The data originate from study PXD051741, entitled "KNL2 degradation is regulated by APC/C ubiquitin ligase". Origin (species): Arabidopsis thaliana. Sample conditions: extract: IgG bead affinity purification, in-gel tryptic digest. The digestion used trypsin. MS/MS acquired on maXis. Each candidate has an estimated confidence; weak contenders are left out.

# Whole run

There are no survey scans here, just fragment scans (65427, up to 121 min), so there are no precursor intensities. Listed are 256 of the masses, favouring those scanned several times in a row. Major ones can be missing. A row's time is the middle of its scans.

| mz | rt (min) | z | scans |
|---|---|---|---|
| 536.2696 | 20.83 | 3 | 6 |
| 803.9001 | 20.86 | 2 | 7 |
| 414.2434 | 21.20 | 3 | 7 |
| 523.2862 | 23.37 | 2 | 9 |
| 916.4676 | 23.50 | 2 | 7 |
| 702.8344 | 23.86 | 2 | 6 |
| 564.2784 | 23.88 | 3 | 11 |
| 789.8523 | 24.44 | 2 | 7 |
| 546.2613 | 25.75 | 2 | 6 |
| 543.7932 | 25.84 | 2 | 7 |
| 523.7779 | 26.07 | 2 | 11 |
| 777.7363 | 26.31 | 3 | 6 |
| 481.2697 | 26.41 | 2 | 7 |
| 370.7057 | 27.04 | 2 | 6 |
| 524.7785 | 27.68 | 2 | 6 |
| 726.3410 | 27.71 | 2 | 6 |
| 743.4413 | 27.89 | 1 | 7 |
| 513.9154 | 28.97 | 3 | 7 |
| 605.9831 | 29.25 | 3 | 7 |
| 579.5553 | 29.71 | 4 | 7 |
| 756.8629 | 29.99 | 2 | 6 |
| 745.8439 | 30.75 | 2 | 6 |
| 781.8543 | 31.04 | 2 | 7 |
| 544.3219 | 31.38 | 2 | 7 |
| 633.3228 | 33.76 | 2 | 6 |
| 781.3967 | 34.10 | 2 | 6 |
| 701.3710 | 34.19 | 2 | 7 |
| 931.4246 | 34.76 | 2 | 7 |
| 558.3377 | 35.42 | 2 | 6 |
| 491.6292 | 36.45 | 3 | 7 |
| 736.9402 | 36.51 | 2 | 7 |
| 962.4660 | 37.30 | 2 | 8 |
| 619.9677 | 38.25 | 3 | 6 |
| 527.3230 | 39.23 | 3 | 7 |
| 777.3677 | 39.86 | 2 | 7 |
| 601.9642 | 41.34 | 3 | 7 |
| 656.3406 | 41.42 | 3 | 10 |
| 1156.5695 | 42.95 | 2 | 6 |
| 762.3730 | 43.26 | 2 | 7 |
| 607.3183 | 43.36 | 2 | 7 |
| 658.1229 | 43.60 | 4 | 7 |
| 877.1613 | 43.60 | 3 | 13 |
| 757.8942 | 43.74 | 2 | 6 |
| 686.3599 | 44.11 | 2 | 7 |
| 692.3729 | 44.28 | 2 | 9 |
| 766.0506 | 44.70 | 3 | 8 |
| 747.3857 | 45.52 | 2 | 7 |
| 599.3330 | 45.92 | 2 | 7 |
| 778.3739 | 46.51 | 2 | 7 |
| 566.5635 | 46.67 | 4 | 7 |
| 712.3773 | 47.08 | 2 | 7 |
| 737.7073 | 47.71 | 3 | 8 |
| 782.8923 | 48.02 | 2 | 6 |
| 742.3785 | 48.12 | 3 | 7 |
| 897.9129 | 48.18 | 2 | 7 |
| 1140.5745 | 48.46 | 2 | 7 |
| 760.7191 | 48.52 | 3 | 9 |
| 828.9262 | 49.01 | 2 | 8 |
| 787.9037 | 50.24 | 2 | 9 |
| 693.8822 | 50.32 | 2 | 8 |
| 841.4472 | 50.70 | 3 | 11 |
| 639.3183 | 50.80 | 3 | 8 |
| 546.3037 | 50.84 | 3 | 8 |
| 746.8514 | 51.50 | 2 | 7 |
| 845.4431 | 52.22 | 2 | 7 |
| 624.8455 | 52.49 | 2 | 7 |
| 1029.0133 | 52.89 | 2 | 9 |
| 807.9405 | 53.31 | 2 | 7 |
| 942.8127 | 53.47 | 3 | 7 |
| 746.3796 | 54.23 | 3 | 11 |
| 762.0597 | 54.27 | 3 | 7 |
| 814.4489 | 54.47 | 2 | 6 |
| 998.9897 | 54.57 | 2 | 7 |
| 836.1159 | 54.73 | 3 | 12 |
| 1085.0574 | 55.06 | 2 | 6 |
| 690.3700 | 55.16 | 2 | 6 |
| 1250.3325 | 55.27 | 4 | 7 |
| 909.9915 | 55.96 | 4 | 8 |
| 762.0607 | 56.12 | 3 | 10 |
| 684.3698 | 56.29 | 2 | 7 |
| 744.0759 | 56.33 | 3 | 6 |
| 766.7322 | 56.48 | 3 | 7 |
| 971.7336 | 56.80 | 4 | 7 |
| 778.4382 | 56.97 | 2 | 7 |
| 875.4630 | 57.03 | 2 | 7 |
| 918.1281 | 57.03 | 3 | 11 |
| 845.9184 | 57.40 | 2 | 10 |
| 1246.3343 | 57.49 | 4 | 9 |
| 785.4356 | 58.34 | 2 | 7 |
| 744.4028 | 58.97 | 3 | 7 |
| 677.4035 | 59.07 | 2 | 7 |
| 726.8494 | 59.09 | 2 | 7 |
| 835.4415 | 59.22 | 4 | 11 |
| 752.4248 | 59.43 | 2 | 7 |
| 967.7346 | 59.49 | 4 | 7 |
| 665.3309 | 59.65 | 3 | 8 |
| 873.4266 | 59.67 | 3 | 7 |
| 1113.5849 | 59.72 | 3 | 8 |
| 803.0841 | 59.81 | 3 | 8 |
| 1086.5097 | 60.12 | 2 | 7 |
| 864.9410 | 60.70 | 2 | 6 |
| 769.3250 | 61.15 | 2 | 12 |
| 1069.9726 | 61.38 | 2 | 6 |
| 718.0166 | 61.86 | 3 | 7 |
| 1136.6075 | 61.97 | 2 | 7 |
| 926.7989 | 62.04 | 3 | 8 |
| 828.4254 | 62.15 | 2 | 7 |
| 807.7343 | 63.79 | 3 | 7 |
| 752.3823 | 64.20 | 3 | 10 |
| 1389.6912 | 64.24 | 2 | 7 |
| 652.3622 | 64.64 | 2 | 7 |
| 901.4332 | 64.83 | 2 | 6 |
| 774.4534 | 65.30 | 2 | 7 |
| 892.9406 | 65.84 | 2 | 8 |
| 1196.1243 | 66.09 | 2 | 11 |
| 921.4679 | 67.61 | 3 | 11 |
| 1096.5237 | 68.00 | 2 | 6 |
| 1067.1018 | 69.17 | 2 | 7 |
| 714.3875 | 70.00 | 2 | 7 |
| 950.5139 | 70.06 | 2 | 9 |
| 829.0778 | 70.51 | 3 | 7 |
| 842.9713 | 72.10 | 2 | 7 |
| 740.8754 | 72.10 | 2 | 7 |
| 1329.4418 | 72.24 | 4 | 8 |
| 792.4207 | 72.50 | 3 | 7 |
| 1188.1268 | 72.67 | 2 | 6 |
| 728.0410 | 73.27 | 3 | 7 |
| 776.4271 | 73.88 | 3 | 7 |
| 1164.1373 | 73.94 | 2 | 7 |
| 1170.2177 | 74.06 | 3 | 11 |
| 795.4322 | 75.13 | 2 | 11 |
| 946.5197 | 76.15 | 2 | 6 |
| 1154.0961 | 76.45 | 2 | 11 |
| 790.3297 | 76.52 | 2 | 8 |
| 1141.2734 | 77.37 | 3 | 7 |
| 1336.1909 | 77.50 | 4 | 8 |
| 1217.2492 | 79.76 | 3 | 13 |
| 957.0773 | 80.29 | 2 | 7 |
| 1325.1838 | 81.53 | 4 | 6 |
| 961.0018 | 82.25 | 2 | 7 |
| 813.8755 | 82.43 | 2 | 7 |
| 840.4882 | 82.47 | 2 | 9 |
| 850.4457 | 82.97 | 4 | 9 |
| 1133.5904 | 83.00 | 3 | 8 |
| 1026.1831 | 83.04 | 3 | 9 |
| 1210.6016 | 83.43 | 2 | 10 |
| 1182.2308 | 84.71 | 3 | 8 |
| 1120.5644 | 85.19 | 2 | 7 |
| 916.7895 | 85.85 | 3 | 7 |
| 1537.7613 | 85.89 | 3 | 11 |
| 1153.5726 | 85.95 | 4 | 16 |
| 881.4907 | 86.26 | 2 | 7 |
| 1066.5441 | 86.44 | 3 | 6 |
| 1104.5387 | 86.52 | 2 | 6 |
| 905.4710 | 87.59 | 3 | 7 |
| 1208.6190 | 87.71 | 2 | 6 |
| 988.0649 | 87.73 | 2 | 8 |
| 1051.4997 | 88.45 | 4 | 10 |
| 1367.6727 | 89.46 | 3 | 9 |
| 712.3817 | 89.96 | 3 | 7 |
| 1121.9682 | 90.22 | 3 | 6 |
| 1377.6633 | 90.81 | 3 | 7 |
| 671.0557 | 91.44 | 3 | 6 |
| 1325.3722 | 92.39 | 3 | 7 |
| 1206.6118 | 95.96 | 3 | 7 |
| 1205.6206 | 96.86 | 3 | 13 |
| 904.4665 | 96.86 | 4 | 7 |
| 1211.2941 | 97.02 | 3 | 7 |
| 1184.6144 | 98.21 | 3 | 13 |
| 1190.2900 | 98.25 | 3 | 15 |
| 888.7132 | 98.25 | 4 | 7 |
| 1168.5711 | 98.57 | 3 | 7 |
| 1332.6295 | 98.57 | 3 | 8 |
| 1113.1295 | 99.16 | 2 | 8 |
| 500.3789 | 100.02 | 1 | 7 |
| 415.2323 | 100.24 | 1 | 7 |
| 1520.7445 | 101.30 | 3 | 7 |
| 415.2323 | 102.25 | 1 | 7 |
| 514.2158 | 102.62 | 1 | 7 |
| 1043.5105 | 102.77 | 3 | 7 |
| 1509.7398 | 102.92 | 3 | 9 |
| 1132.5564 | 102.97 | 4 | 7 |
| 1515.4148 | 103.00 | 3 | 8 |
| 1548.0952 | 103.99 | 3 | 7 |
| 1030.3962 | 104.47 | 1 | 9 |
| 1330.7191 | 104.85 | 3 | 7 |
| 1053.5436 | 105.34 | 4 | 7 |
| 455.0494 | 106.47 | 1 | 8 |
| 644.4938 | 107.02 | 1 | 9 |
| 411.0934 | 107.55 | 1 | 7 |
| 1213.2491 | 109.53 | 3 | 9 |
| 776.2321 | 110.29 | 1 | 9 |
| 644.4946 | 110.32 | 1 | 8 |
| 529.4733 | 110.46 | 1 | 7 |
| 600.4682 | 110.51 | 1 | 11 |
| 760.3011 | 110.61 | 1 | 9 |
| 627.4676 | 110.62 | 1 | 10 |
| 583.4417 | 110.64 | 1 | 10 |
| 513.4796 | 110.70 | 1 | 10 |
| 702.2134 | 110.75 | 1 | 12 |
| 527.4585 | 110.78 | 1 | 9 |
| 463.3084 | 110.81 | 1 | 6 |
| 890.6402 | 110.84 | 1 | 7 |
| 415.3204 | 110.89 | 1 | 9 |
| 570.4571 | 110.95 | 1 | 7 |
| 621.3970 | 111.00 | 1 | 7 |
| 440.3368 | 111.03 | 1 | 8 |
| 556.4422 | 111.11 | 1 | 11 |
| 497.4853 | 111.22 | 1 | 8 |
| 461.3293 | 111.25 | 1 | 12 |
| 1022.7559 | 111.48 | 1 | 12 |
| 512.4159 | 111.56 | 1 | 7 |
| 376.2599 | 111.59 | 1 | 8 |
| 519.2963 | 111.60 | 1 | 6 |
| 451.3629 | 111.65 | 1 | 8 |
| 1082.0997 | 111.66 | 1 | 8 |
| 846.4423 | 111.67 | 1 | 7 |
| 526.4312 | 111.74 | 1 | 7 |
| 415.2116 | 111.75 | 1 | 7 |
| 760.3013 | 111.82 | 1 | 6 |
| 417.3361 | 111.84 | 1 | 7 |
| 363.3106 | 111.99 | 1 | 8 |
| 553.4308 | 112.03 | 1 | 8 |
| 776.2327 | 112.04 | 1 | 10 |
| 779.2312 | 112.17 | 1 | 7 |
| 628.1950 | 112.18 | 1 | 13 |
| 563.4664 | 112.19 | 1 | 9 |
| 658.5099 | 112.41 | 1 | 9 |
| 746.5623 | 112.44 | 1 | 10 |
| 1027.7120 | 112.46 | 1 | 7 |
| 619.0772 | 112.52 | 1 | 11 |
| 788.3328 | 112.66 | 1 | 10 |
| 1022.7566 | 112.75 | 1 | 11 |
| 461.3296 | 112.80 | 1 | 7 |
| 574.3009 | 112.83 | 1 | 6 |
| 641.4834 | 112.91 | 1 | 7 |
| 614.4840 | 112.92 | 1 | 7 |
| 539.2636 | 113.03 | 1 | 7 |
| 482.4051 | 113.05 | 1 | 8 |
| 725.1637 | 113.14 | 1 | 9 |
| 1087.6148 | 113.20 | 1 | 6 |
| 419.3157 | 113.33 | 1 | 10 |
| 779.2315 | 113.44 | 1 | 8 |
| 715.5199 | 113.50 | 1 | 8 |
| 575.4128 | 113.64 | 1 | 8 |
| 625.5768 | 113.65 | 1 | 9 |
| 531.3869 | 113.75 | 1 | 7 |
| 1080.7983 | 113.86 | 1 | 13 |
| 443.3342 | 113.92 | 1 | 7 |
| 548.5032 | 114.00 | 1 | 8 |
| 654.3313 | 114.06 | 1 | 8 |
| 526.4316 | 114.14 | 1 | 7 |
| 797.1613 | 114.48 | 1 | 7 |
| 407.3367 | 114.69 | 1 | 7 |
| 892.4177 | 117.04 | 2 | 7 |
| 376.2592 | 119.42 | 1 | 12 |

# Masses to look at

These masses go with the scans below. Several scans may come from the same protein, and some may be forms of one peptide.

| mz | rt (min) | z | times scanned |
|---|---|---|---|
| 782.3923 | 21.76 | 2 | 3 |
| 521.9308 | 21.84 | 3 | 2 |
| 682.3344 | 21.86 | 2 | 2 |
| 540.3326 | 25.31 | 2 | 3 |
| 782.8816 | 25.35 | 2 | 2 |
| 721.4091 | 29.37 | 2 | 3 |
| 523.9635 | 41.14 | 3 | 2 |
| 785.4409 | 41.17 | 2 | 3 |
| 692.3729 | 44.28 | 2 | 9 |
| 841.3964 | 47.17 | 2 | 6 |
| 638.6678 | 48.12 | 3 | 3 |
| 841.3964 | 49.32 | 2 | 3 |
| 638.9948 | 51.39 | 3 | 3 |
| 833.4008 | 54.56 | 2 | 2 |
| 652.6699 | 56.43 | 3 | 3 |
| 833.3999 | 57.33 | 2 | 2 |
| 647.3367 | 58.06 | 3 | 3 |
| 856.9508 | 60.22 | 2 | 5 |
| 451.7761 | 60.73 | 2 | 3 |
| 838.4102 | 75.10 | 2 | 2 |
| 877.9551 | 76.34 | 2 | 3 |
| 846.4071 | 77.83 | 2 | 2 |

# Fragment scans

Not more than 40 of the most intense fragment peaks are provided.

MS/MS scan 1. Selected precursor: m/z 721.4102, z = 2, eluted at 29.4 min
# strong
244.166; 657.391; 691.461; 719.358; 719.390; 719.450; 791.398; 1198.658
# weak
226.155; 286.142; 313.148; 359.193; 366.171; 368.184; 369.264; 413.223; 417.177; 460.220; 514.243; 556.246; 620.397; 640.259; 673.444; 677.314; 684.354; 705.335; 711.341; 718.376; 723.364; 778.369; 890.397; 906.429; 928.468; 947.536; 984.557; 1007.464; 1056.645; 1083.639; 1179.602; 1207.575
What each peak is: 226.155 -> y_2-H2O, 244.166 -> y_2, 286.142 -> internal AVD, 359.193 -> y_3, 369.264 -> b_3, 984.557 -> b_9, 1083.639 -> b_10, 1198.658 -> b_11
Proposed peptide: RIVPGQYVAVDPK
Reliability: 0.90
From: Spliceosome-associated protein 130 A (SAP130A, P0DKL4)

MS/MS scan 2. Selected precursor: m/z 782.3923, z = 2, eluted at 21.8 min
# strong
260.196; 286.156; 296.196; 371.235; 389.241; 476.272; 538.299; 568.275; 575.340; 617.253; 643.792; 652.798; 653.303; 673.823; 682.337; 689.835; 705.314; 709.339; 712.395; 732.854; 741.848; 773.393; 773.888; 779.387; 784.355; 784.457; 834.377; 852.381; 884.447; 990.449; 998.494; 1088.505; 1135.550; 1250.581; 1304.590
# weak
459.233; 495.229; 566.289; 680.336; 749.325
What each peak is: 260.196 -> y_2, 296.196 -> b_3-H2O, 371.235 -> y_3-H2O, 389.241 -> y_3, 476.272 -> y_4, 495.229 -> b_9++, 538.299 -> a_5, 566.289 -> b_5, 568.275 -> y_10++, 575.340 -> y_5, 643.792 -> b_12-H2O++, 652.798 -> b_12++, 653.303 -> b_12++ iso1, 673.823 -> y_12-NH3++, 680.336 -> b_6, 682.337 -> y_12++, 709.339 -> b_13++, 712.395 -> y_6, 732.854 -> y_13++, 773.393 -> parent-H2O++, 773.888 -> parent-NH3++, 834.377 -> b_8-H2O, 852.381 -> b_8, 884.447 -> y_8, 998.494 -> y_9, 1088.505 -> b_10, 1135.550 -> y_10, 1250.581 -> y_11, 1304.590 -> b_12
Proposed peptide: VTLDHNGDHVSELK
Reliability: 0.99
From: Spliceosome-associated protein 130 A (SAP130A, P0DKL4)

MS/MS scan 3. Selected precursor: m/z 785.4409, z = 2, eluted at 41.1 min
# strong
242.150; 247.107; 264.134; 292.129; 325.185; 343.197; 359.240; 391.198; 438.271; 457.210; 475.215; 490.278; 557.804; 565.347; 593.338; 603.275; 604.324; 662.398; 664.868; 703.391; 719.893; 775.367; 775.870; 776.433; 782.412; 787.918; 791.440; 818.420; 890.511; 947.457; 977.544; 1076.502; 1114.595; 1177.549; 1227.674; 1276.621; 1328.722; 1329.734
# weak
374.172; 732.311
What each peak is: 242.150 -> b_2, 325.185 -> b_3-H2O, 343.197 -> b_3, 359.240 -> y_3, 438.271 -> b_4-H2O, 557.804 -> y_10++, 565.347 -> a_5, 593.338 -> b_5, 662.398 -> y_6, 664.868 -> y_12++, 719.893 -> y_13-H2O++, 776.433 -> parent-H2O++, 791.440 -> y_7, 890.511 -> y_8, 977.544 -> y_9, 1114.595 -> y_10, 1227.674 -> y_11, 1328.722 -> y_12, 1329.734 -> y_12 iso1
Proposed peptide: IQTIHSVEVFGAIR
Reliability: 0.99
From: Spliceosome-associated protein 130 A (SAP130A, P0DKL4)

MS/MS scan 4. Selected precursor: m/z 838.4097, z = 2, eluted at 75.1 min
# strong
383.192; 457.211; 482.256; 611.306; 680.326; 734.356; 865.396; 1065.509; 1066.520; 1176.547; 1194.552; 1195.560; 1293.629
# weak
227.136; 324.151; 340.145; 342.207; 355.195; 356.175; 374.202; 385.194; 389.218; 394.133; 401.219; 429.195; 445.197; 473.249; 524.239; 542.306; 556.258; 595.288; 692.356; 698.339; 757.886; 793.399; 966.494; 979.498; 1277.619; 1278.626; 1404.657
What each peak is: 227.136 -> a_2, 355.195 -> a_3, 383.192 -> b_3, 457.211 -> internal PLMD, 482.256 -> b_4, 611.306 -> b_5, 680.326 -> b_6-H2O, 698.339 -> b_6, 734.356 -> y_6, 793.399 -> b_7-H2O, 865.396 -> y_7, 1065.509 -> y_9, 1066.520 -> y_9 iso1, 1176.547 -> y_10-H2O, 1194.552 -> y_10, 1293.629 -> y_11, 1404.657 -> y_12-NH3
Proposed peptide: [Delta:H(2)C(2)]-IDQVESLMPLMDMK
Reliability: 0.40
From: Spliceosome-associated protein 130 A (SAP130A, P0DKL4), if the peptide is right

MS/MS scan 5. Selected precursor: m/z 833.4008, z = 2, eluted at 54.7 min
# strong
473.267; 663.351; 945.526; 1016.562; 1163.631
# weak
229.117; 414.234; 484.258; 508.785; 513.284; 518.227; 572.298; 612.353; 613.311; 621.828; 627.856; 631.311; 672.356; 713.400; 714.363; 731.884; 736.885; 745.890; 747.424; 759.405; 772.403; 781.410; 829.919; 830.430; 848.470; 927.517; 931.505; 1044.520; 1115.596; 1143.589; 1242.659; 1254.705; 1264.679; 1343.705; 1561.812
What each peak is: 229.117 -> b_2
Proposed peptide: IDQVESLM[Oxidation]PLMDMK
Reliability: 0.35
Also possible: IDQVESLMPLM[Oxidation]DMK [0.15]; IDQVESLMPLMDM[Oxidation]K [0.10]
The doubt is over which residue is modified.
From: Spliceosome-associated protein 130 A (SAP130A, P0DKL4), if the peptide is right

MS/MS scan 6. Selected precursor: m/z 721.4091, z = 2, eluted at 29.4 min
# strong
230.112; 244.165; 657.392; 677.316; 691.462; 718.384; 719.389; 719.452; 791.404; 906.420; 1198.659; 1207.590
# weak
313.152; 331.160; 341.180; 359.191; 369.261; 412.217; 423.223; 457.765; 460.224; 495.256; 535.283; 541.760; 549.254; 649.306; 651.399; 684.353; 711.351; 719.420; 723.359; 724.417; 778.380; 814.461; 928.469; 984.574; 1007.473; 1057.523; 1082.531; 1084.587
The same precursor as scan 1 and at about the same time. The peaks in common include scan 1's b_3, b_9, b_11, y_2 and y_3.
What each peak is: 244.165 -> y_2, 341.180 -> y_3-H2O, 359.191 -> y_3, 369.261 -> b_3, 651.399 -> b_6, 814.461 -> b_7, 984.574 -> b_9, 1198.659 -> b_11
Proposed peptide: RIVPGQYVAVDPK
Reliability: 0.98
From: Spliceosome-associated protein 130 A (SAP130A, P0DKL4)

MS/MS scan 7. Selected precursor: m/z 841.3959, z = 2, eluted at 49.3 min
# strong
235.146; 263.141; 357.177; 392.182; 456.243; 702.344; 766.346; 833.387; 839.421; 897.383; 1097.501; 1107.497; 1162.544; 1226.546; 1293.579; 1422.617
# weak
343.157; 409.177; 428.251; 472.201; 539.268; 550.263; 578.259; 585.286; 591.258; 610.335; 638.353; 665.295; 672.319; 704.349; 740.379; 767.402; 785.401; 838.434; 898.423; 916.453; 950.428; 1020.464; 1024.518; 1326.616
What each peak is: 357.177 -> b_3, 409.177 -> y_3, 428.251 -> a_4, 456.243 -> b_4, 472.201 -> internal DQVE, 585.286 -> b_5, 672.319 -> b_6, 702.344 -> y_6-CH4SO, 766.346 -> y_6, 785.401 -> b_7, 833.387 -> y_7-CH4SO, 897.383 -> y_7, 1097.501 -> y_9, 1162.544 -> y_10-CH4SO, 1226.546 -> y_10
Proposed peptide: IDQVESLMPLM[Oxidation]DM[Oxidation]K
Reliability: 0.99
From: Spliceosome-associated protein 130 A (SAP130A, P0DKL4)

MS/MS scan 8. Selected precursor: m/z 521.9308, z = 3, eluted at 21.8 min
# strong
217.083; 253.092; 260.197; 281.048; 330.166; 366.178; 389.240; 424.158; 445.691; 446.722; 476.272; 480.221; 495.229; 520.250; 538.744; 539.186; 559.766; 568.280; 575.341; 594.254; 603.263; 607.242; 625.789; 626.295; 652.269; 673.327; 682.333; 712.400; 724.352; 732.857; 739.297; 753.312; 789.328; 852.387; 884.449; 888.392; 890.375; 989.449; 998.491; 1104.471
The same neutral mass as scan 2, at another charge and at about the same time. The peaks in common include scan 2's y_4, y_5, y_6, y_8, y_9, y_10++, y_12++ and y_13++.
What each peak is: 217.083 -> internal SE, 253.092 -> internal DH, 260.197 -> y_2, 330.166 -> internal TLD, 366.178 -> internal LDH, 389.240 -> y_3, 424.158 -> internal DHNG, 476.272 -> y_4, 480.221 -> internal LDHN, 495.229 -> b_9++, 559.766 -> y_10-NH3++, 568.280 -> y_10++, 575.341 -> y_5, 625.789 -> y_11++, 626.295 -> y_11++ iso1, 673.327 -> y_12-H2O++, 682.333 -> y_12++, 712.400 -> y_6, 724.352 -> y_13-NH3++, 732.857 -> y_13++, 852.387 -> b_8, 884.449 -> y_8, 989.449 -> b_9, 998.491 -> y_9
Proposed peptide: VTLDHNGDHVSELK
Reliability: 0.99
From: Spliceosome-associated protein 130 A (SAP130A, P0DKL4)

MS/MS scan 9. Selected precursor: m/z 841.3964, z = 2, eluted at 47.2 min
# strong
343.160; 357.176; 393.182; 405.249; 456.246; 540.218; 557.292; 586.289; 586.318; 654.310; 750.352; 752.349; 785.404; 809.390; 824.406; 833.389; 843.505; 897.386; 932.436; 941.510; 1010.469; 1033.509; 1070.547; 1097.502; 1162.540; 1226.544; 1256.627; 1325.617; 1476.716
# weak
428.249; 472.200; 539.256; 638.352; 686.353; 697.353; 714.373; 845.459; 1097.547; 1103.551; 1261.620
Same precursor as scan 7, but 2 min earlier. A modification may sit on another residue here, which would move the fragments between the two sites. Recurring here: scan 7's b_3, b_4, b_7, y_7, y_9 and y_10.
What each peak is: 343.160 -> internal DQV, 357.176 -> b_3, 393.182 -> y_3, 428.249 -> a_4, 456.246 -> b_4, 472.200 -> internal DQVE, 540.218 -> y_4, 654.310 -> b_6-H2O, 686.353 -> y_6-CH4SO, 750.352 -> y_6, 785.404 -> b_7, 809.390 -> parent-CH4SO++, 833.389 -> y_7-CH4SO, 897.386 -> y_7, 932.436 -> b_8, 1010.469 -> y_8, 1033.509 -> y_9-CH4SO, 1097.502 -> y_9, 1162.540 -> y_10-CH4SO, 1226.544 -> y_10, 1261.620 -> y_11-CH4SO, 1325.617 -> y_11
Proposed peptide: IDQVESLM[Oxidation]PLM[Oxidation]DMK
Reliability: 0.85
Also possible: IDQVESLM[Oxidation]PLMDM[Oxidation]K [0.15]
The doubt is over which residue is modified.
From: Spliceosome-associated protein 130 A (SAP130A, P0DKL4)

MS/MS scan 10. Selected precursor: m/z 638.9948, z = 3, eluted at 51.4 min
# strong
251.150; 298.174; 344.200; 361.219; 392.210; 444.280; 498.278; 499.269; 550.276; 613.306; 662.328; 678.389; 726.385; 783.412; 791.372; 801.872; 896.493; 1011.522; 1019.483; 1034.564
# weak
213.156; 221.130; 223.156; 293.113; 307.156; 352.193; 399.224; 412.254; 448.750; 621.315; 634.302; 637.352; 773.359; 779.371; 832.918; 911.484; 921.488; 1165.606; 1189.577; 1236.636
What each peak is: 223.156 -> a_2, 251.150 -> b_2, 293.113 -> internal YE, 307.156 -> y_5++, 361.219 -> y_3, 392.210 -> y_7++, 399.224 -> internal LDLG, 448.750 -> y_8++, 498.278 -> y_4, 499.269 -> b_4, 613.306 -> y_5, 662.328 -> b_5, 726.385 -> y_6, 773.359 -> b_6-H2O, 783.412 -> y_7, 791.372 -> b_6, 832.918 -> y_14++, 896.493 -> y_8, 1011.522 -> y_9, 1019.483 -> b_8
Proposed peptide: HLTFYELDLGLN[Deamidated]HVSR
Reliability: 0.99
From: Spliceosome-associated protein 130 A (SAP130A, P0DKL4)

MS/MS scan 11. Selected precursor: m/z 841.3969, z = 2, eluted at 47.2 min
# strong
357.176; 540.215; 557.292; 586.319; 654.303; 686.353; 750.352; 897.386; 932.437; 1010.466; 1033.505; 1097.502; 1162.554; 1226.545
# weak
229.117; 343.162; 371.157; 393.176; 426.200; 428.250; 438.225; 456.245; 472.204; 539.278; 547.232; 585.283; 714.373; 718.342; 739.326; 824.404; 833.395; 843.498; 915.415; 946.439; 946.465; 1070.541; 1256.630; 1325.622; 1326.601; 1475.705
The same precursor as scan 9 and at about the same time. Recurring here: that scan's y_3, y_4, y_6, y_7, y_8, y_9, y_10 and y_11.
What each peak is: 229.117 -> b_2, 343.162 -> internal DQV, 357.176 -> b_3, 393.176 -> y_3, 428.250 -> a_4, 456.245 -> b_4, 472.204 -> internal DQVE, 540.215 -> y_4, 557.292 -> a_5, 585.283 -> b_5, 654.303 -> b_6-H2O, 686.353 -> y_6-CH4SO, 750.352 -> y_6, 897.386 -> y_7, 915.415 -> b_8-NH3, 932.437 -> b_8, 946.465 -> y_8-CH4SO, 1010.466 -> y_8, 1033.505 -> y_9-CH4SO, 1097.502 -> y_9, 1226.545 -> y_10, 1325.622 -> y_11
Proposed peptide: IDQVESLM[Oxidation]PLM[Oxidation]DMK
Reliability: 0.85
Also possible: IDQVESLM[Oxidation]PLMDM[Oxidation]K [0.15]
The doubt is over which residue is modified.
From: Spliceosome-associated protein 130 A (SAP130A, P0DKL4)

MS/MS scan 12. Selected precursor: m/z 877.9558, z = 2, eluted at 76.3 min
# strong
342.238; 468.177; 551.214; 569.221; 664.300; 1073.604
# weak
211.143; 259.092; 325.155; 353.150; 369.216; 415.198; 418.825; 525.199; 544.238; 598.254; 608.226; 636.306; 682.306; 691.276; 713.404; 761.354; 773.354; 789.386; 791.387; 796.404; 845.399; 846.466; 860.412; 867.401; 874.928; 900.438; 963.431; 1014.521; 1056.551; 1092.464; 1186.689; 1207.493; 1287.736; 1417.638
What each peak is: 211.143 -> internal IP, 325.155 -> a_2, 342.238 -> y_3-NH3, 353.150 -> b_2, 468.177 -> b_3, 551.214 -> b_4-H2O, 569.221 -> b_4, 664.300 -> b_5-H2O, 682.306 -> b_5, 761.354 -> b_6-H2O, 860.412 -> b_7-H2O, 1073.604 -> y_10, 1186.689 -> y_11, 1287.736 -> y_12
Proposed peptide: [Acetyl]-YFDTIPVASSIC[Carbamidomethyl]VLK
Reliability: 0.40
From: Spliceosome-associated protein 130 A (SAP130A, P0DKL4), if the peptide is right

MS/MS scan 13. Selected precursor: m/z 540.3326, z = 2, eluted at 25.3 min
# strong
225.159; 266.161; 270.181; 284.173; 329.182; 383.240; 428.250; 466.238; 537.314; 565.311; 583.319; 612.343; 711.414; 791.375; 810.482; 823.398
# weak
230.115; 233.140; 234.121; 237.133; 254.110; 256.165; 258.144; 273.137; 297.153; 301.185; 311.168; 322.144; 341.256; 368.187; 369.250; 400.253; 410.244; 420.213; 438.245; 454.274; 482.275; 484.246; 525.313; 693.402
What each peak is: 230.115 -> internal SAA, 237.133 -> internal VH, 258.144 -> internal VSA, 266.161 -> y_2-H2O, 270.181 -> b_3, 284.173 -> y_2, 329.182 -> internal VSAA, 341.256 -> a_4, 369.250 -> b_4, 383.240 -> y_3, 454.274 -> y_4, 525.313 -> y_5, 612.343 -> y_6, 693.402 -> y_7-H2O, 711.414 -> y_7, 810.482 -> y_8
Proposed peptide: GVLVVSAAVHK
Reliability: 0.99
From: Spliceosome-associated protein 130 A (SAP130A, P0DKL4)

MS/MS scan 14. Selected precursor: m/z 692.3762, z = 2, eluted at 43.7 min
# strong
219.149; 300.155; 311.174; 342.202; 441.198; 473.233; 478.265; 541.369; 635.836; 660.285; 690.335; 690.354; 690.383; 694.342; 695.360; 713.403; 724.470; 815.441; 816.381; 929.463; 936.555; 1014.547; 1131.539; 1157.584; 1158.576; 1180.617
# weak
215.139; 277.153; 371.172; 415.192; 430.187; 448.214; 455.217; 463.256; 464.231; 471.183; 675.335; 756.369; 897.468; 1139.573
What each peak is: 342.202 -> b_3, 430.187 -> y_4-H2O, 635.836 -> y_11++, 660.285 -> y_6, 724.470 -> b_6, 816.381 -> y_7, 929.463 -> y_8, 936.555 -> b_8, 1139.573 -> y_10-H2O, 1157.584 -> y_10, 1180.617 -> b_10
Proposed peptide: ILDLLRPDEN[Deamidated]GK
Reliability: 0.95
From: Spliceosome-associated protein 130 A (SAP130A, P0DKL4)

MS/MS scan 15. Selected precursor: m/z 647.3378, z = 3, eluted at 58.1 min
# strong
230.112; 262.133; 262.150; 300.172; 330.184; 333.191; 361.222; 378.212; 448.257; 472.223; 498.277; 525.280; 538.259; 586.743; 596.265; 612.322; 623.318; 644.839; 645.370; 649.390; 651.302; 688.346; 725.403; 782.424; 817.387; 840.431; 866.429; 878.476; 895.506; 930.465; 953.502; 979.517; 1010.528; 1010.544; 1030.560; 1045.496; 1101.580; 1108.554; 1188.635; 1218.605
What each peak is: 262.150 -> y_2, 361.222 -> y_3, 378.212 -> b_3, 448.257 -> y_8++, 498.277 -> y_4, 525.280 -> b_4, 612.322 -> y_5, 688.346 -> b_5, 725.403 -> y_6, 782.424 -> y_7, 817.387 -> b_6, 878.476 -> y_8-NH3, 895.506 -> y_8, 930.465 -> b_7, 1010.544 -> y_9, 1045.496 -> b_8
Proposed peptide: [Delta:H(2)C(2)]-HLTFYELDLGLNHVSR
Reliability: 0.75
From: Spliceosome-associated protein 130 A (SAP130A, P0DKL4), if the peptide is right

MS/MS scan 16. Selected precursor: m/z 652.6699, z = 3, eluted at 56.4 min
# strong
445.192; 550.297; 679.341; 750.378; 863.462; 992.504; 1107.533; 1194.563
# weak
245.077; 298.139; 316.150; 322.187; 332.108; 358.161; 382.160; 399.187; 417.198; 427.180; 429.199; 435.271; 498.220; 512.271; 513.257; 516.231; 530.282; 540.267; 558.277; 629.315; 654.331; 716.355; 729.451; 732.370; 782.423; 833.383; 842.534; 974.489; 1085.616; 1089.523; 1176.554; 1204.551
What each peak is: none
Proposed peptide: none found

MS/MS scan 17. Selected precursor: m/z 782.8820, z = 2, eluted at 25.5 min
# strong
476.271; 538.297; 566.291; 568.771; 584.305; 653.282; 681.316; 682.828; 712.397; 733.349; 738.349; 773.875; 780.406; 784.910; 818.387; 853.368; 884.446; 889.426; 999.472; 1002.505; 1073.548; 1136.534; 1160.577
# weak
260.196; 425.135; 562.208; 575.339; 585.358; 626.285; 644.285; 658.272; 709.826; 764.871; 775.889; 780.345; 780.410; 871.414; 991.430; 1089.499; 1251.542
Against scan 8, the neutral mass is about 0.98 Da heavier. Shared peaks include that scan's y_2, y_4, y_5, y_6 and y_8. Moved by the same mass, divided by the ion's charge: scan 8's b_8 to 853.368, y_9 to 999.472, y_10++ to 568.771, y_11++ to 626.285, y_12++ to 682.828.
What each peak is: 260.196 -> y_2, 476.271 -> y_4, 538.297 -> a_5, 566.291 -> b_5, 568.771 -> y_10++, 575.339 -> y_5, 626.285 -> y_11++, 644.285 -> b_12-H2O++, 653.282 -> b_12++, 681.316 -> b_6, 682.828 -> y_12++, 709.826 -> b_13++, 712.397 -> y_6, 733.349 -> y_13++, 738.349 -> b_7, 773.875 -> parent-H2O++, 853.368 -> b_8, 884.446 -> y_8, 999.472 -> y_9, 1089.499 -> b_10, 1136.534 -> y_10, 1251.542 -> y_11
Proposed peptide: VTLDHN[Deamidated]GDHVSELK
Reliability: 0.99
From: Spliceosome-associated protein 130 A (SAP130A, P0DKL4)

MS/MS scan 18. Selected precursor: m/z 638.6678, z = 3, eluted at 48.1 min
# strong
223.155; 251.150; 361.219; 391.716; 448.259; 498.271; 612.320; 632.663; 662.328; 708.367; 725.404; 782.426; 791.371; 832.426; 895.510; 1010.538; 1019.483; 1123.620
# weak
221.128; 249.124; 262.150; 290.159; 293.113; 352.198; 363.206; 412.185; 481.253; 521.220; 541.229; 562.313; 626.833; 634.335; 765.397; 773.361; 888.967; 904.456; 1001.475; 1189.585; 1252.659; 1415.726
Relative to scan 10, this peptide measures about 0.98 Da lighter. Shared peaks include scan 10's b_2, b_5, b_6, b_8 and y_3. Shifted by that mass, divided by the ion's charge: scan 10's y_5 to 612.320, y_6 to 725.404, y_7 to 782.426, y_7++ to 391.716, y_8 to 895.510.
What each peak is: 221.128 -> internal TF-CO, 223.155 -> a_2, 249.124 -> internal TF, 251.150 -> b_2, 262.150 -> y_2, 293.113 -> internal YE, 352.198 -> b_3, 361.219 -> y_3, 363.206 -> y_6++, 391.716 -> y_7++, 412.185 -> internal TFY, 448.259 -> y_8++, 481.253 -> b_4-H2O, 521.220 -> internal YELD, 541.229 -> internal TFYE, 562.313 -> y_10++, 612.320 -> y_5, 626.833 -> y_11++, 632.663 -> parent-H2O+++, 634.335 -> a_5, 662.328 -> b_5, 708.367 -> y_12++, 725.404 -> y_6, 765.397 -> y_7-NH3, 773.361 -> b_6-H2O, 782.426 -> y_7, 791.371 -> b_6, 832.426 -> y_14++, 888.967 -> y_15++, 895.510 -> y_8, 904.456 -> b_7, 1001.475 -> b_8-H2O, 1010.538 -> y_9, 1019.483 -> b_8, 1123.620 -> y_10, 1189.585 -> b_10, 1252.659 -> y_11, 1415.726 -> y_12
Proposed peptide: HLTFYELDLGLNHVSR
Reliability: 0.99
From: Spliceosome-associated protein 130 A (SAP130A, P0DKL4)

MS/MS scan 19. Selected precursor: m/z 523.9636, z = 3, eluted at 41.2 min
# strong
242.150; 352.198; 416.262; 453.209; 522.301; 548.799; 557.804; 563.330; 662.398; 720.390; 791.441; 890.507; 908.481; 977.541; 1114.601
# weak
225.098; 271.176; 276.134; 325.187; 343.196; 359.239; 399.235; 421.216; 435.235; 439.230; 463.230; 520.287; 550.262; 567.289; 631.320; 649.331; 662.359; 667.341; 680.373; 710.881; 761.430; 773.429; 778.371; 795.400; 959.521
The same neutral mass as scan 3, at another charge and at about the same time. Shared peaks include that scan's b_3, y_3, y_6, y_7, y_8, y_9, y_10 and y_10++.
What each peak is: 225.098 -> internal HS, 242.150 -> b_2, 271.176 -> y_2-NH3, 276.134 -> internal FGA, 325.187 -> b_3-H2O, 343.196 -> b_3, 352.198 -> internal TIH, 359.239 -> y_3, 399.235 -> y_4-NH3, 416.262 -> y_4, 439.230 -> internal TIHS, 453.209 -> internal HSVE, 548.799 -> y_10-H2O++, 557.804 -> y_10++, 563.330 -> y_5, 662.359 -> b_6-H2O, 662.398 -> y_6, 680.373 -> b_6, 720.390 -> y_13-NH3++, 761.430 -> b_7-H2O, 773.429 -> y_7-H2O, 791.441 -> y_7, 890.507 -> y_8, 908.481 -> b_8, 977.541 -> y_9, 1114.601 -> y_10
Proposed peptide: IQTIHSVEVFGAIR
Reliability: 0.99
From: Spliceosome-associated protein 130 A (SAP130A, P0DKL4)

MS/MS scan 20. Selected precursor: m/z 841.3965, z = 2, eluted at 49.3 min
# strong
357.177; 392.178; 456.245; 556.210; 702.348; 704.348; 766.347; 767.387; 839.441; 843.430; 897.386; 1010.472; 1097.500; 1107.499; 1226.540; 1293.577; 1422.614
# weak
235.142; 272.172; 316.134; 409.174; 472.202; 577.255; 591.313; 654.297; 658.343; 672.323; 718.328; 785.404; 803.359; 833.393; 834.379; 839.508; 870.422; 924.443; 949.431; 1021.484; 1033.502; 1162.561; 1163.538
Same precursor as scan 9, but 2 min later. A modification may sit on another residue here, which would move the fragments between the two sites. The peaks in common include that scan's b_3, b_4, b_7, y_7, y_8, y_9 and y_10.
What each peak is: 357.177 -> b_3, 409.174 -> y_3, 456.245 -> b_4, 472.202 -> internal DQVE, 556.210 -> y_4, 672.323 -> b_6, 702.348 -> y_6-CH4SO, 718.328 -> y_12-H2O++, 766.347 -> y_6, 767.387 -> b_7-H2O, 785.404 -> b_7, 833.393 -> y_7-CH4SO, 897.386 -> y_7, 1010.472 -> y_8, 1033.502 -> y_9-CH4SO, 1097.500 -> y_9, 1226.540 -> y_10
Proposed peptide: IDQVESLMPLM[Oxidation]DM[Oxidation]K
Reliability: 0.99
From: Spliceosome-associated protein 130 A (SAP130A, P0DKL4)

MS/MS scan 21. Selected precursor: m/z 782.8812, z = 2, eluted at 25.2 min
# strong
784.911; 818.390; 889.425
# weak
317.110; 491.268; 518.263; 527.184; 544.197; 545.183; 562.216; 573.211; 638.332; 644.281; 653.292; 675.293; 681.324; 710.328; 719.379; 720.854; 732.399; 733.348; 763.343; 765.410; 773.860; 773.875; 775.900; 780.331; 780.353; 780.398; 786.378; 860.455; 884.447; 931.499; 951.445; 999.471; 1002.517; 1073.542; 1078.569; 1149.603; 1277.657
The same precursor as scan 17 and at about the same time. Recurring here: scan 17's b_6, b_12++, y_8, y_9 and y_13++.
What each peak is: 644.281 -> b_12-H2O++, 653.292 -> b_12++, 681.324 -> b_6, 733.348 -> y_13++, 773.875 -> parent-H2O++, 884.447 -> y_8, 999.471 -> y_9
Proposed peptide: VTLDHN[Deamidated]GDHVSELK
Reliability: 0.60
From: Spliceosome-associated protein 130 A (SAP130A, P0DKL4), if the peptide is right

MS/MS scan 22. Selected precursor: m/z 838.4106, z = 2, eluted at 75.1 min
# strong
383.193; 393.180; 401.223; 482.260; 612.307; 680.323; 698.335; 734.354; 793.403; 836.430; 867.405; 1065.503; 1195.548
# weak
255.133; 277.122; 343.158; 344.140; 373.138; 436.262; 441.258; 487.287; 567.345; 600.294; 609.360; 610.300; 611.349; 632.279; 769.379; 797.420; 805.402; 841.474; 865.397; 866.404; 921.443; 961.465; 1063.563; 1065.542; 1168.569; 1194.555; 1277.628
What each peak is: 255.133 -> b_2, 343.158 -> internal DQV, 383.193 -> b_3, 393.180 -> y_3, 482.260 -> b_4, 680.323 -> b_6-H2O, 698.335 -> b_6, 734.354 -> y_6, 793.403 -> b_7-H2O, 865.397 -> y_7, 866.404 -> y_7 iso1, 1065.503 -> y_9, 1194.555 -> y_10
Proposed peptide: [Delta:H(2)C(2)]-IDQVESLMPLMDMK
Reliability: 0.90
From: Spliceosome-associated protein 130 A (SAP130A, P0DKL4)

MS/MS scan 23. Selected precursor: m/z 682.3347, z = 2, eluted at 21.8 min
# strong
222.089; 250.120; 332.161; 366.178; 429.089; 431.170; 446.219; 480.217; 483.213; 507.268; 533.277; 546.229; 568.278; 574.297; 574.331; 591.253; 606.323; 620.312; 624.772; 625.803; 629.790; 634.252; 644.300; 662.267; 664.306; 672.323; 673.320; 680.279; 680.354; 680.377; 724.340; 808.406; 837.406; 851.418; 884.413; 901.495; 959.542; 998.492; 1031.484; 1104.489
Relative to scan 2, the neutral mass is about 200.12 Da lighter. Recurring here: scan 2's y_9 and y_10++. Moved by the same mass: scan 2's b_5 to 366.178 (b_3 here), b_6 to 480.217 (b_4 here), b_12 to 1104.489 (b_10 here).
What each peak is: 366.178 -> b_3, 480.217 -> b_4, 568.278 -> y_10++, 625.803 -> y_11++, 634.252 -> b_6-H2O, 673.320 -> parent-H2O++, 998.492 -> y_9, 1104.489 -> b_10
Proposed peptide: LDHNGDHVSELK
Reliability: 0.65
From: Spliceosome-associated protein 130 A (SAP130A, P0DKL4), if the peptide is right

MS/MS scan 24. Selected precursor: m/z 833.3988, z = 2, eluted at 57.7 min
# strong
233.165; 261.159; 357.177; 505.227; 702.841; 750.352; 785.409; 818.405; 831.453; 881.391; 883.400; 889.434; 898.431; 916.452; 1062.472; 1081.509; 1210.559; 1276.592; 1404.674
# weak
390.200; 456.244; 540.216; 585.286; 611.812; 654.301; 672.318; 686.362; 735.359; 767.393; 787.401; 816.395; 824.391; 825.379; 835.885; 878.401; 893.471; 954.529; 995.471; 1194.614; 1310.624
Against scan 7, the neutral mass is about 15.99 Da lighter. Recurring here: scan 7's b_3, b_4, b_5, b_6 and b_7. Moved by the same mass: scan 7's y_6 to 750.352, y_7 to 881.391, y_9 to 1081.509, y_10 to 1210.559.
What each peak is: 357.177 -> b_3, 456.244 -> b_4, 540.216 -> y_4, 585.286 -> b_5, 654.301 -> b_6-H2O, 672.318 -> b_6, 750.352 -> y_6, 767.393 -> b_7-H2O, 785.409 -> b_7, 824.391 -> parent-H2O++, 881.391 -> y_7, 898.431 -> b_8-H2O, 916.452 -> b_8, 1081.509 -> y_9, 1210.559 -> y_10
Proposed peptide: IDQVESLMPLM[Oxidation]DMK
Reliability: 0.50
Also possible: IDQVESLMPLMDM[Oxidation]K [0.45]
The doubt is over which residue is modified.
From: Spliceosome-associated protein 130 A (SAP130A, P0DKL4)

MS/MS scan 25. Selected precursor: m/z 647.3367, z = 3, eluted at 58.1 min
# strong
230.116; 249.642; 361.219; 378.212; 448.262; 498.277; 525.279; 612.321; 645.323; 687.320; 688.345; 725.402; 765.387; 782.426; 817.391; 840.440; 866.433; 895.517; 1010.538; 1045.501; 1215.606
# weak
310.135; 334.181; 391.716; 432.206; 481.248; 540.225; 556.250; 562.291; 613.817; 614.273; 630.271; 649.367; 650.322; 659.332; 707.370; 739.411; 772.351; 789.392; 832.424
Compared with scan 18, this peptide measures about 26.01 Da heavier. The peaks in common include scan 18's y_5, y_6, y_7, y_7++, y_8, y_8++, y_9 and y_14++. Shifted by that mass: scan 18's b_3 to 378.212, b_5 to 688.345, b_6 to 817.391, b_8 to 1045.501, b_10 to 1215.606.
What each peak is: 249.642 -> y_4++, 361.219 -> y_3, 378.212 -> b_3, 391.716 -> y_7++, 448.262 -> y_8++, 481.248 -> y_4-NH3, 498.277 -> y_4, 525.279 -> b_4, 612.321 -> y_5, 688.345 -> b_5, 725.402 -> y_6, 782.426 -> y_7, 789.392 -> a_6, 817.391 -> b_6, 832.424 -> y_14++, 895.517 -> y_8, 1010.538 -> y_9, 1045.501 -> b_8, 1215.606 -> b_10
Proposed peptide: [Delta:H(2)C(2)]-HLTFYELDLGLNHVSR
Reliability: 0.85
From: Spliceosome-associated protein 130 A (SAP130A, P0DKL4)

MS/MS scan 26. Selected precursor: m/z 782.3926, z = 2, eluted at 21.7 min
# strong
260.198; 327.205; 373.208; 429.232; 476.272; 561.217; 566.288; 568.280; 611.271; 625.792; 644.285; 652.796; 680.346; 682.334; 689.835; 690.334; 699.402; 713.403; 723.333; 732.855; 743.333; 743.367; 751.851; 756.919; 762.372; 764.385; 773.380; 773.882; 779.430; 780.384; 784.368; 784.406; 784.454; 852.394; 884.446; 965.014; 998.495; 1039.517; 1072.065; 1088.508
The same neutral mass as scan 8, in a different charge state and at about the same time. Shared peaks include scan 8's y_2, y_4, y_8, y_9, y_10++, y_11++, y_12++ and y_13++.
What each peak is: 260.198 -> y_2, 429.232 -> b_4, 476.272 -> y_4, 566.288 -> b_5, 568.280 -> y_10++, 625.792 -> y_11++, 644.285 -> b_12-NH3++, 652.796 -> b_12++, 680.346 -> b_6, 682.334 -> y_12++, 732.855 -> y_13++, 773.380 -> parent-H2O++, 773.882 -> parent-NH3++, 852.394 -> b_8, 884.446 -> y_8, 998.495 -> y_9, 1088.508 -> b_10
Proposed peptide: VTLDHNGDHVSELK
Reliability: 0.99
From: Spliceosome-associated protein 130 A (SAP130A, P0DKL4)

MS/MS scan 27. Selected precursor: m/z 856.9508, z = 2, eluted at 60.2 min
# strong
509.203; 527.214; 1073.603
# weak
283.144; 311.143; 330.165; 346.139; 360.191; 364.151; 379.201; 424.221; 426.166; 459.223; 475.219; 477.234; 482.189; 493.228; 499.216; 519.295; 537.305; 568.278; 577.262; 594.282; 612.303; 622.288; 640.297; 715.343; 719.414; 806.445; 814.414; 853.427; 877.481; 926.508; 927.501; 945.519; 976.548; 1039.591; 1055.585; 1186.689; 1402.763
What each peak is: 283.144 -> a_2, 330.165 -> internal DTI, 346.139 -> internal FDT-H2O, 364.151 -> internal FDT, 426.166 -> b_3, 477.234 -> internal FDTI, 499.216 -> a_4, 509.203 -> b_4-H2O, 519.295 -> y_4, 527.214 -> b_4, 537.305 -> y_10++, 612.303 -> a_5, 622.288 -> b_5-H2O, 640.297 -> b_5, 719.414 -> y_6, 806.445 -> y_7, 877.481 -> y_8, 976.548 -> y_9, 1055.585 -> y_10-H2O, 1073.603 -> y_10, 1186.689 -> y_11, 1402.763 -> y_13
Proposed peptide: YFDTIPVASSIC[Carbamidomethyl]VLK
Reliability: 0.99
From: Spliceosome-associated protein 130 A (SAP130A, P0DKL4)

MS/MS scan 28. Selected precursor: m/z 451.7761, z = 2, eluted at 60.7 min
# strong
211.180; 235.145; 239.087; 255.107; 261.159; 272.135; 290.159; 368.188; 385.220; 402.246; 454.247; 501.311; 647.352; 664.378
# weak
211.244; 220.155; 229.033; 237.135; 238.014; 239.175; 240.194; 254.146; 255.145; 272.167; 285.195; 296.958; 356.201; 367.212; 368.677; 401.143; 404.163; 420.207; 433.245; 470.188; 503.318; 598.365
What each peak is: 211.180 -> a_2, 239.175 -> b_2, 272.135 -> y_2-NH3, 385.220 -> y_3-NH3, 402.246 -> b_3, 501.311 -> b_4, 647.352 -> y_5-NH3, 664.378 -> y_5
Proposed peptide: [Delta:H(2)C(2)]-LVYVLNR
Reliability: 0.85
From: Spliceosome-associated protein 130 A (SAP130A, P0DKL4)

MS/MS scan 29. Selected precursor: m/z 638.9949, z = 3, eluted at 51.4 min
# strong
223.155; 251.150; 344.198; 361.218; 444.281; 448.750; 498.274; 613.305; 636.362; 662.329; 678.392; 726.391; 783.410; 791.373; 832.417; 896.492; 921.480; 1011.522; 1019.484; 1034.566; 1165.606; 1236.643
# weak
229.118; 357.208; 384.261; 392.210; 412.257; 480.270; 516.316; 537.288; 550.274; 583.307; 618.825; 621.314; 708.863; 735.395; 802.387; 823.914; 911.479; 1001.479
Same precursor as scan 10 and at about the same time. The peaks in common include that scan's y_4, y_5, y_6, y_7, y_7++, y_8, y_8++ and y_9.
What each peak is: 223.155 -> a_2, 229.118 -> internal LD, 251.150 -> b_2, 344.198 -> y_3-NH3, 361.218 -> y_3, 392.210 -> y_7++, 448.750 -> y_8++, 480.270 -> y_4-H2O, 498.274 -> y_4, 613.305 -> y_5, 662.329 -> b_5, 708.863 -> y_12++, 726.391 -> y_6, 783.410 -> y_7, 791.373 -> b_6, 823.914 -> y_14-H2O++, 896.492 -> y_8, 1001.479 -> b_8-H2O, 1011.522 -> y_9, 1019.484 -> b_8
Proposed peptide: HLTFYELDLGLN[Deamidated]HVSR
Reliability: 0.99
From: Spliceosome-associated protein 130 A (SAP130A, P0DKL4)

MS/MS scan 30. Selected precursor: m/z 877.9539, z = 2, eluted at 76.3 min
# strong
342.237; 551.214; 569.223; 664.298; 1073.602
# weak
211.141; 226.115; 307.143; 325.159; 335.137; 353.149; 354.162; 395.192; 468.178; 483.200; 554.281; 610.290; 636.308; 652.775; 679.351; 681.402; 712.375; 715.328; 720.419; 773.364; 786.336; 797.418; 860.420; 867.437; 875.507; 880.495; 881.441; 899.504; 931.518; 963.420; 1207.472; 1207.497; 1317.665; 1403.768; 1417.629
What each peak is: 325.159 -> a_2, 335.137 -> b_2-H2O, 342.237 -> y_3-NH3, 353.149 -> b_2, 468.178 -> b_3, 551.214 -> b_4-H2O, 569.223 -> b_4, 664.298 -> b_5-H2O, 860.420 -> b_7-H2O, 1073.602 -> y_10
Proposed peptide: [Acetyl]-YFDTIPVASSIC[Carbamidomethyl]VLK
Reliability: 0.40
From: Spliceosome-associated protein 130 A (SAP130A, P0DKL4), if the peptide is right

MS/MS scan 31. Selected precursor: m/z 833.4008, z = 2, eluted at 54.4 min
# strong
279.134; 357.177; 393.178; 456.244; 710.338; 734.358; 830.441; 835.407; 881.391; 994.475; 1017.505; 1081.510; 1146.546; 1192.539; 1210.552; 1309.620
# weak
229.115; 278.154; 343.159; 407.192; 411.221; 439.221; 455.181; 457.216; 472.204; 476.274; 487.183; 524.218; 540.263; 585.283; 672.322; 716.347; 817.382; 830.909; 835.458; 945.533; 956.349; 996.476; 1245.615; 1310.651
Against scan 7, the neutral mass is about 15.99 Da lighter. The peaks in common include that scan's b_3, b_4, b_5 and b_6. Moved by the same mass: that scan's y_3 to 393.178, y_7 to 881.391, y_9 to 1081.510, y_10 to 1210.552.
What each peak is: 229.115 -> b_2, 278.154 -> y_2, 343.159 -> internal DQV, 357.177 -> b_3, 393.178 -> y_3, 439.221 -> b_4-NH3, 456.244 -> b_4, 472.204 -> internal DQVE, 524.218 -> y_4, 585.283 -> b_5, 672.322 -> b_6, 710.338 -> y_12-H2O++, 716.347 -> y_6-H2O, 734.358 -> y_6, 881.391 -> y_7, 994.475 -> y_8, 1017.505 -> y_9-CH4SO, 1081.510 -> y_9, 1146.546 -> y_10-CH4SO, 1192.539 -> y_10-H2O, 1210.552 -> y_10, 1245.615 -> y_11-CH4SO, 1309.620 -> y_11
Proposed peptide: IDQVESLM[Oxidation]PLMDMK
Reliability: 0.99
From: Spliceosome-associated protein 130 A (SAP130A, P0DKL4)

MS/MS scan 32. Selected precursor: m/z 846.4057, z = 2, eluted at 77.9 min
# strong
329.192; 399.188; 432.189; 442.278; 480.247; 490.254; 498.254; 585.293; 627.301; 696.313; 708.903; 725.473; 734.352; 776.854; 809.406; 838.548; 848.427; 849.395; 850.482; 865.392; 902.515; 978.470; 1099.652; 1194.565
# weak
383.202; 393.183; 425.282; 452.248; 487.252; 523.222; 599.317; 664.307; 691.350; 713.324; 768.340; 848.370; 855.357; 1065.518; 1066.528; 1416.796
Against scan 22, this peptide measures about 15.99 Da heavier. Recurring here: scan 22's y_3, y_6, y_7, y_9 and y_10. Moved by the same mass: scan 22's b_3 to 399.188, b_4 to 498.254.
What each peak is: 393.183 -> y_3, 399.188 -> b_3, 480.247 -> b_4-H2O, 498.254 -> b_4, 627.301 -> b_5, 696.313 -> b_6-H2O, 734.352 -> y_6, 809.406 -> b_7-H2O, 848.370 -> y_7-NH3, 865.392 -> y_7, 978.470 -> y_8, 1065.518 -> y_9, 1066.528 -> y_9 iso1, 1194.565 -> y_10
Proposed peptide: [Acetyl]-IDQVESLMPLMDMK
Reliability: 0.85
From: Spliceosome-associated protein 130 A (SAP130A, P0DKL4)

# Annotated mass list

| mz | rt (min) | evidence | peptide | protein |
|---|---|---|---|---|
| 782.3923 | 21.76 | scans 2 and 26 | VTLDHNGDHVSELK | SAP130A |
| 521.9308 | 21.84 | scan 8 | VTLDHNGDHVSELK | SAP130A |
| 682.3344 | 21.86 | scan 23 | LDHNGDHVSELK (uncertain) | SAP130A, if the peptide is right |
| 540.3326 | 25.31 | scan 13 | GVLVVSAAVHK | SAP130A |
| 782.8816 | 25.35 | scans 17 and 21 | VTLDHN[Deamidated]GDHVSELK | SAP130A |
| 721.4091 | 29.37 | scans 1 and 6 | RIVPGQYVAVDPK | SAP130A |
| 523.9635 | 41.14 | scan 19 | IQTIHSVEVFGAIR | SAP130A |
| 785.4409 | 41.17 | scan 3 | IQTIHSVEVFGAIR | SAP130A |
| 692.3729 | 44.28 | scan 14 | ILDLLRPDEN[Deamidated]GK | SAP130A |
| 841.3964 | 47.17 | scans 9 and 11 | IDQVESLM[Oxidation]PLM[Oxidation]DMK (site uncertain) | SAP130A |
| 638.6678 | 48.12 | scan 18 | HLTFYELDLGLNHVSR | SAP130A |
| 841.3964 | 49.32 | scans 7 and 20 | IDQVESLMPLM[Oxidation]DM[Oxidation]K | SAP130A |
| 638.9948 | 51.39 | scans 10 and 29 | HLTFYELDLGLN[Deamidated]HVSR | SAP130A |
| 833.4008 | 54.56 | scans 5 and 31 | IDQVESLM[Oxidation]PLMDMK | SAP130A |
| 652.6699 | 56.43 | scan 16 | not assigned | - |
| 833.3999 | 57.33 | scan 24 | IDQVESLMPLM[Oxidation]DMK (site uncertain) | SAP130A |
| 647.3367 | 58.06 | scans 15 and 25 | [Delta:H(2)C(2)]-HLTFYELDLGLNHVSR | SAP130A |
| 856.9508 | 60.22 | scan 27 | YFDTIPVASSIC[Carbamidomethyl]VLK | SAP130A |
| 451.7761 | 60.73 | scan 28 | [Delta:H(2)C(2)]-LVYVLNR | SAP130A |
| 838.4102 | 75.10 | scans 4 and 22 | [Delta:H(2)C(2)]-IDQVESLMPLMDMK | SAP130A |
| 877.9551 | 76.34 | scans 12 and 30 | [Acetyl]-YFDTIPVASSIC[Carbamidomethyl]VLK (only a guess) | SAP130A, if the peptide is right |
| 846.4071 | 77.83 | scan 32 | [Acetyl]-IDQVESLMPLMDMK | SAP130A |

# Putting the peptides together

- Scans 1, 2, 3, 6, 7, 8, 9, 10, 11, 13, 14, 17, 18, 19, 20, 22, 24, 25, 26, 27, 28, 29, 31 and 32: 9 peptides of Spliceosome-associated protein 130 A (SAP130A, P0DKL4). These scans cover residues 37-62, 113-125, 139-145, 206-221, 280-290, 309-322, 325-339 and 396-409 of its 1214 residues. Scans 4, 5, 12, 15, 21, 23 and 30 may belong here too.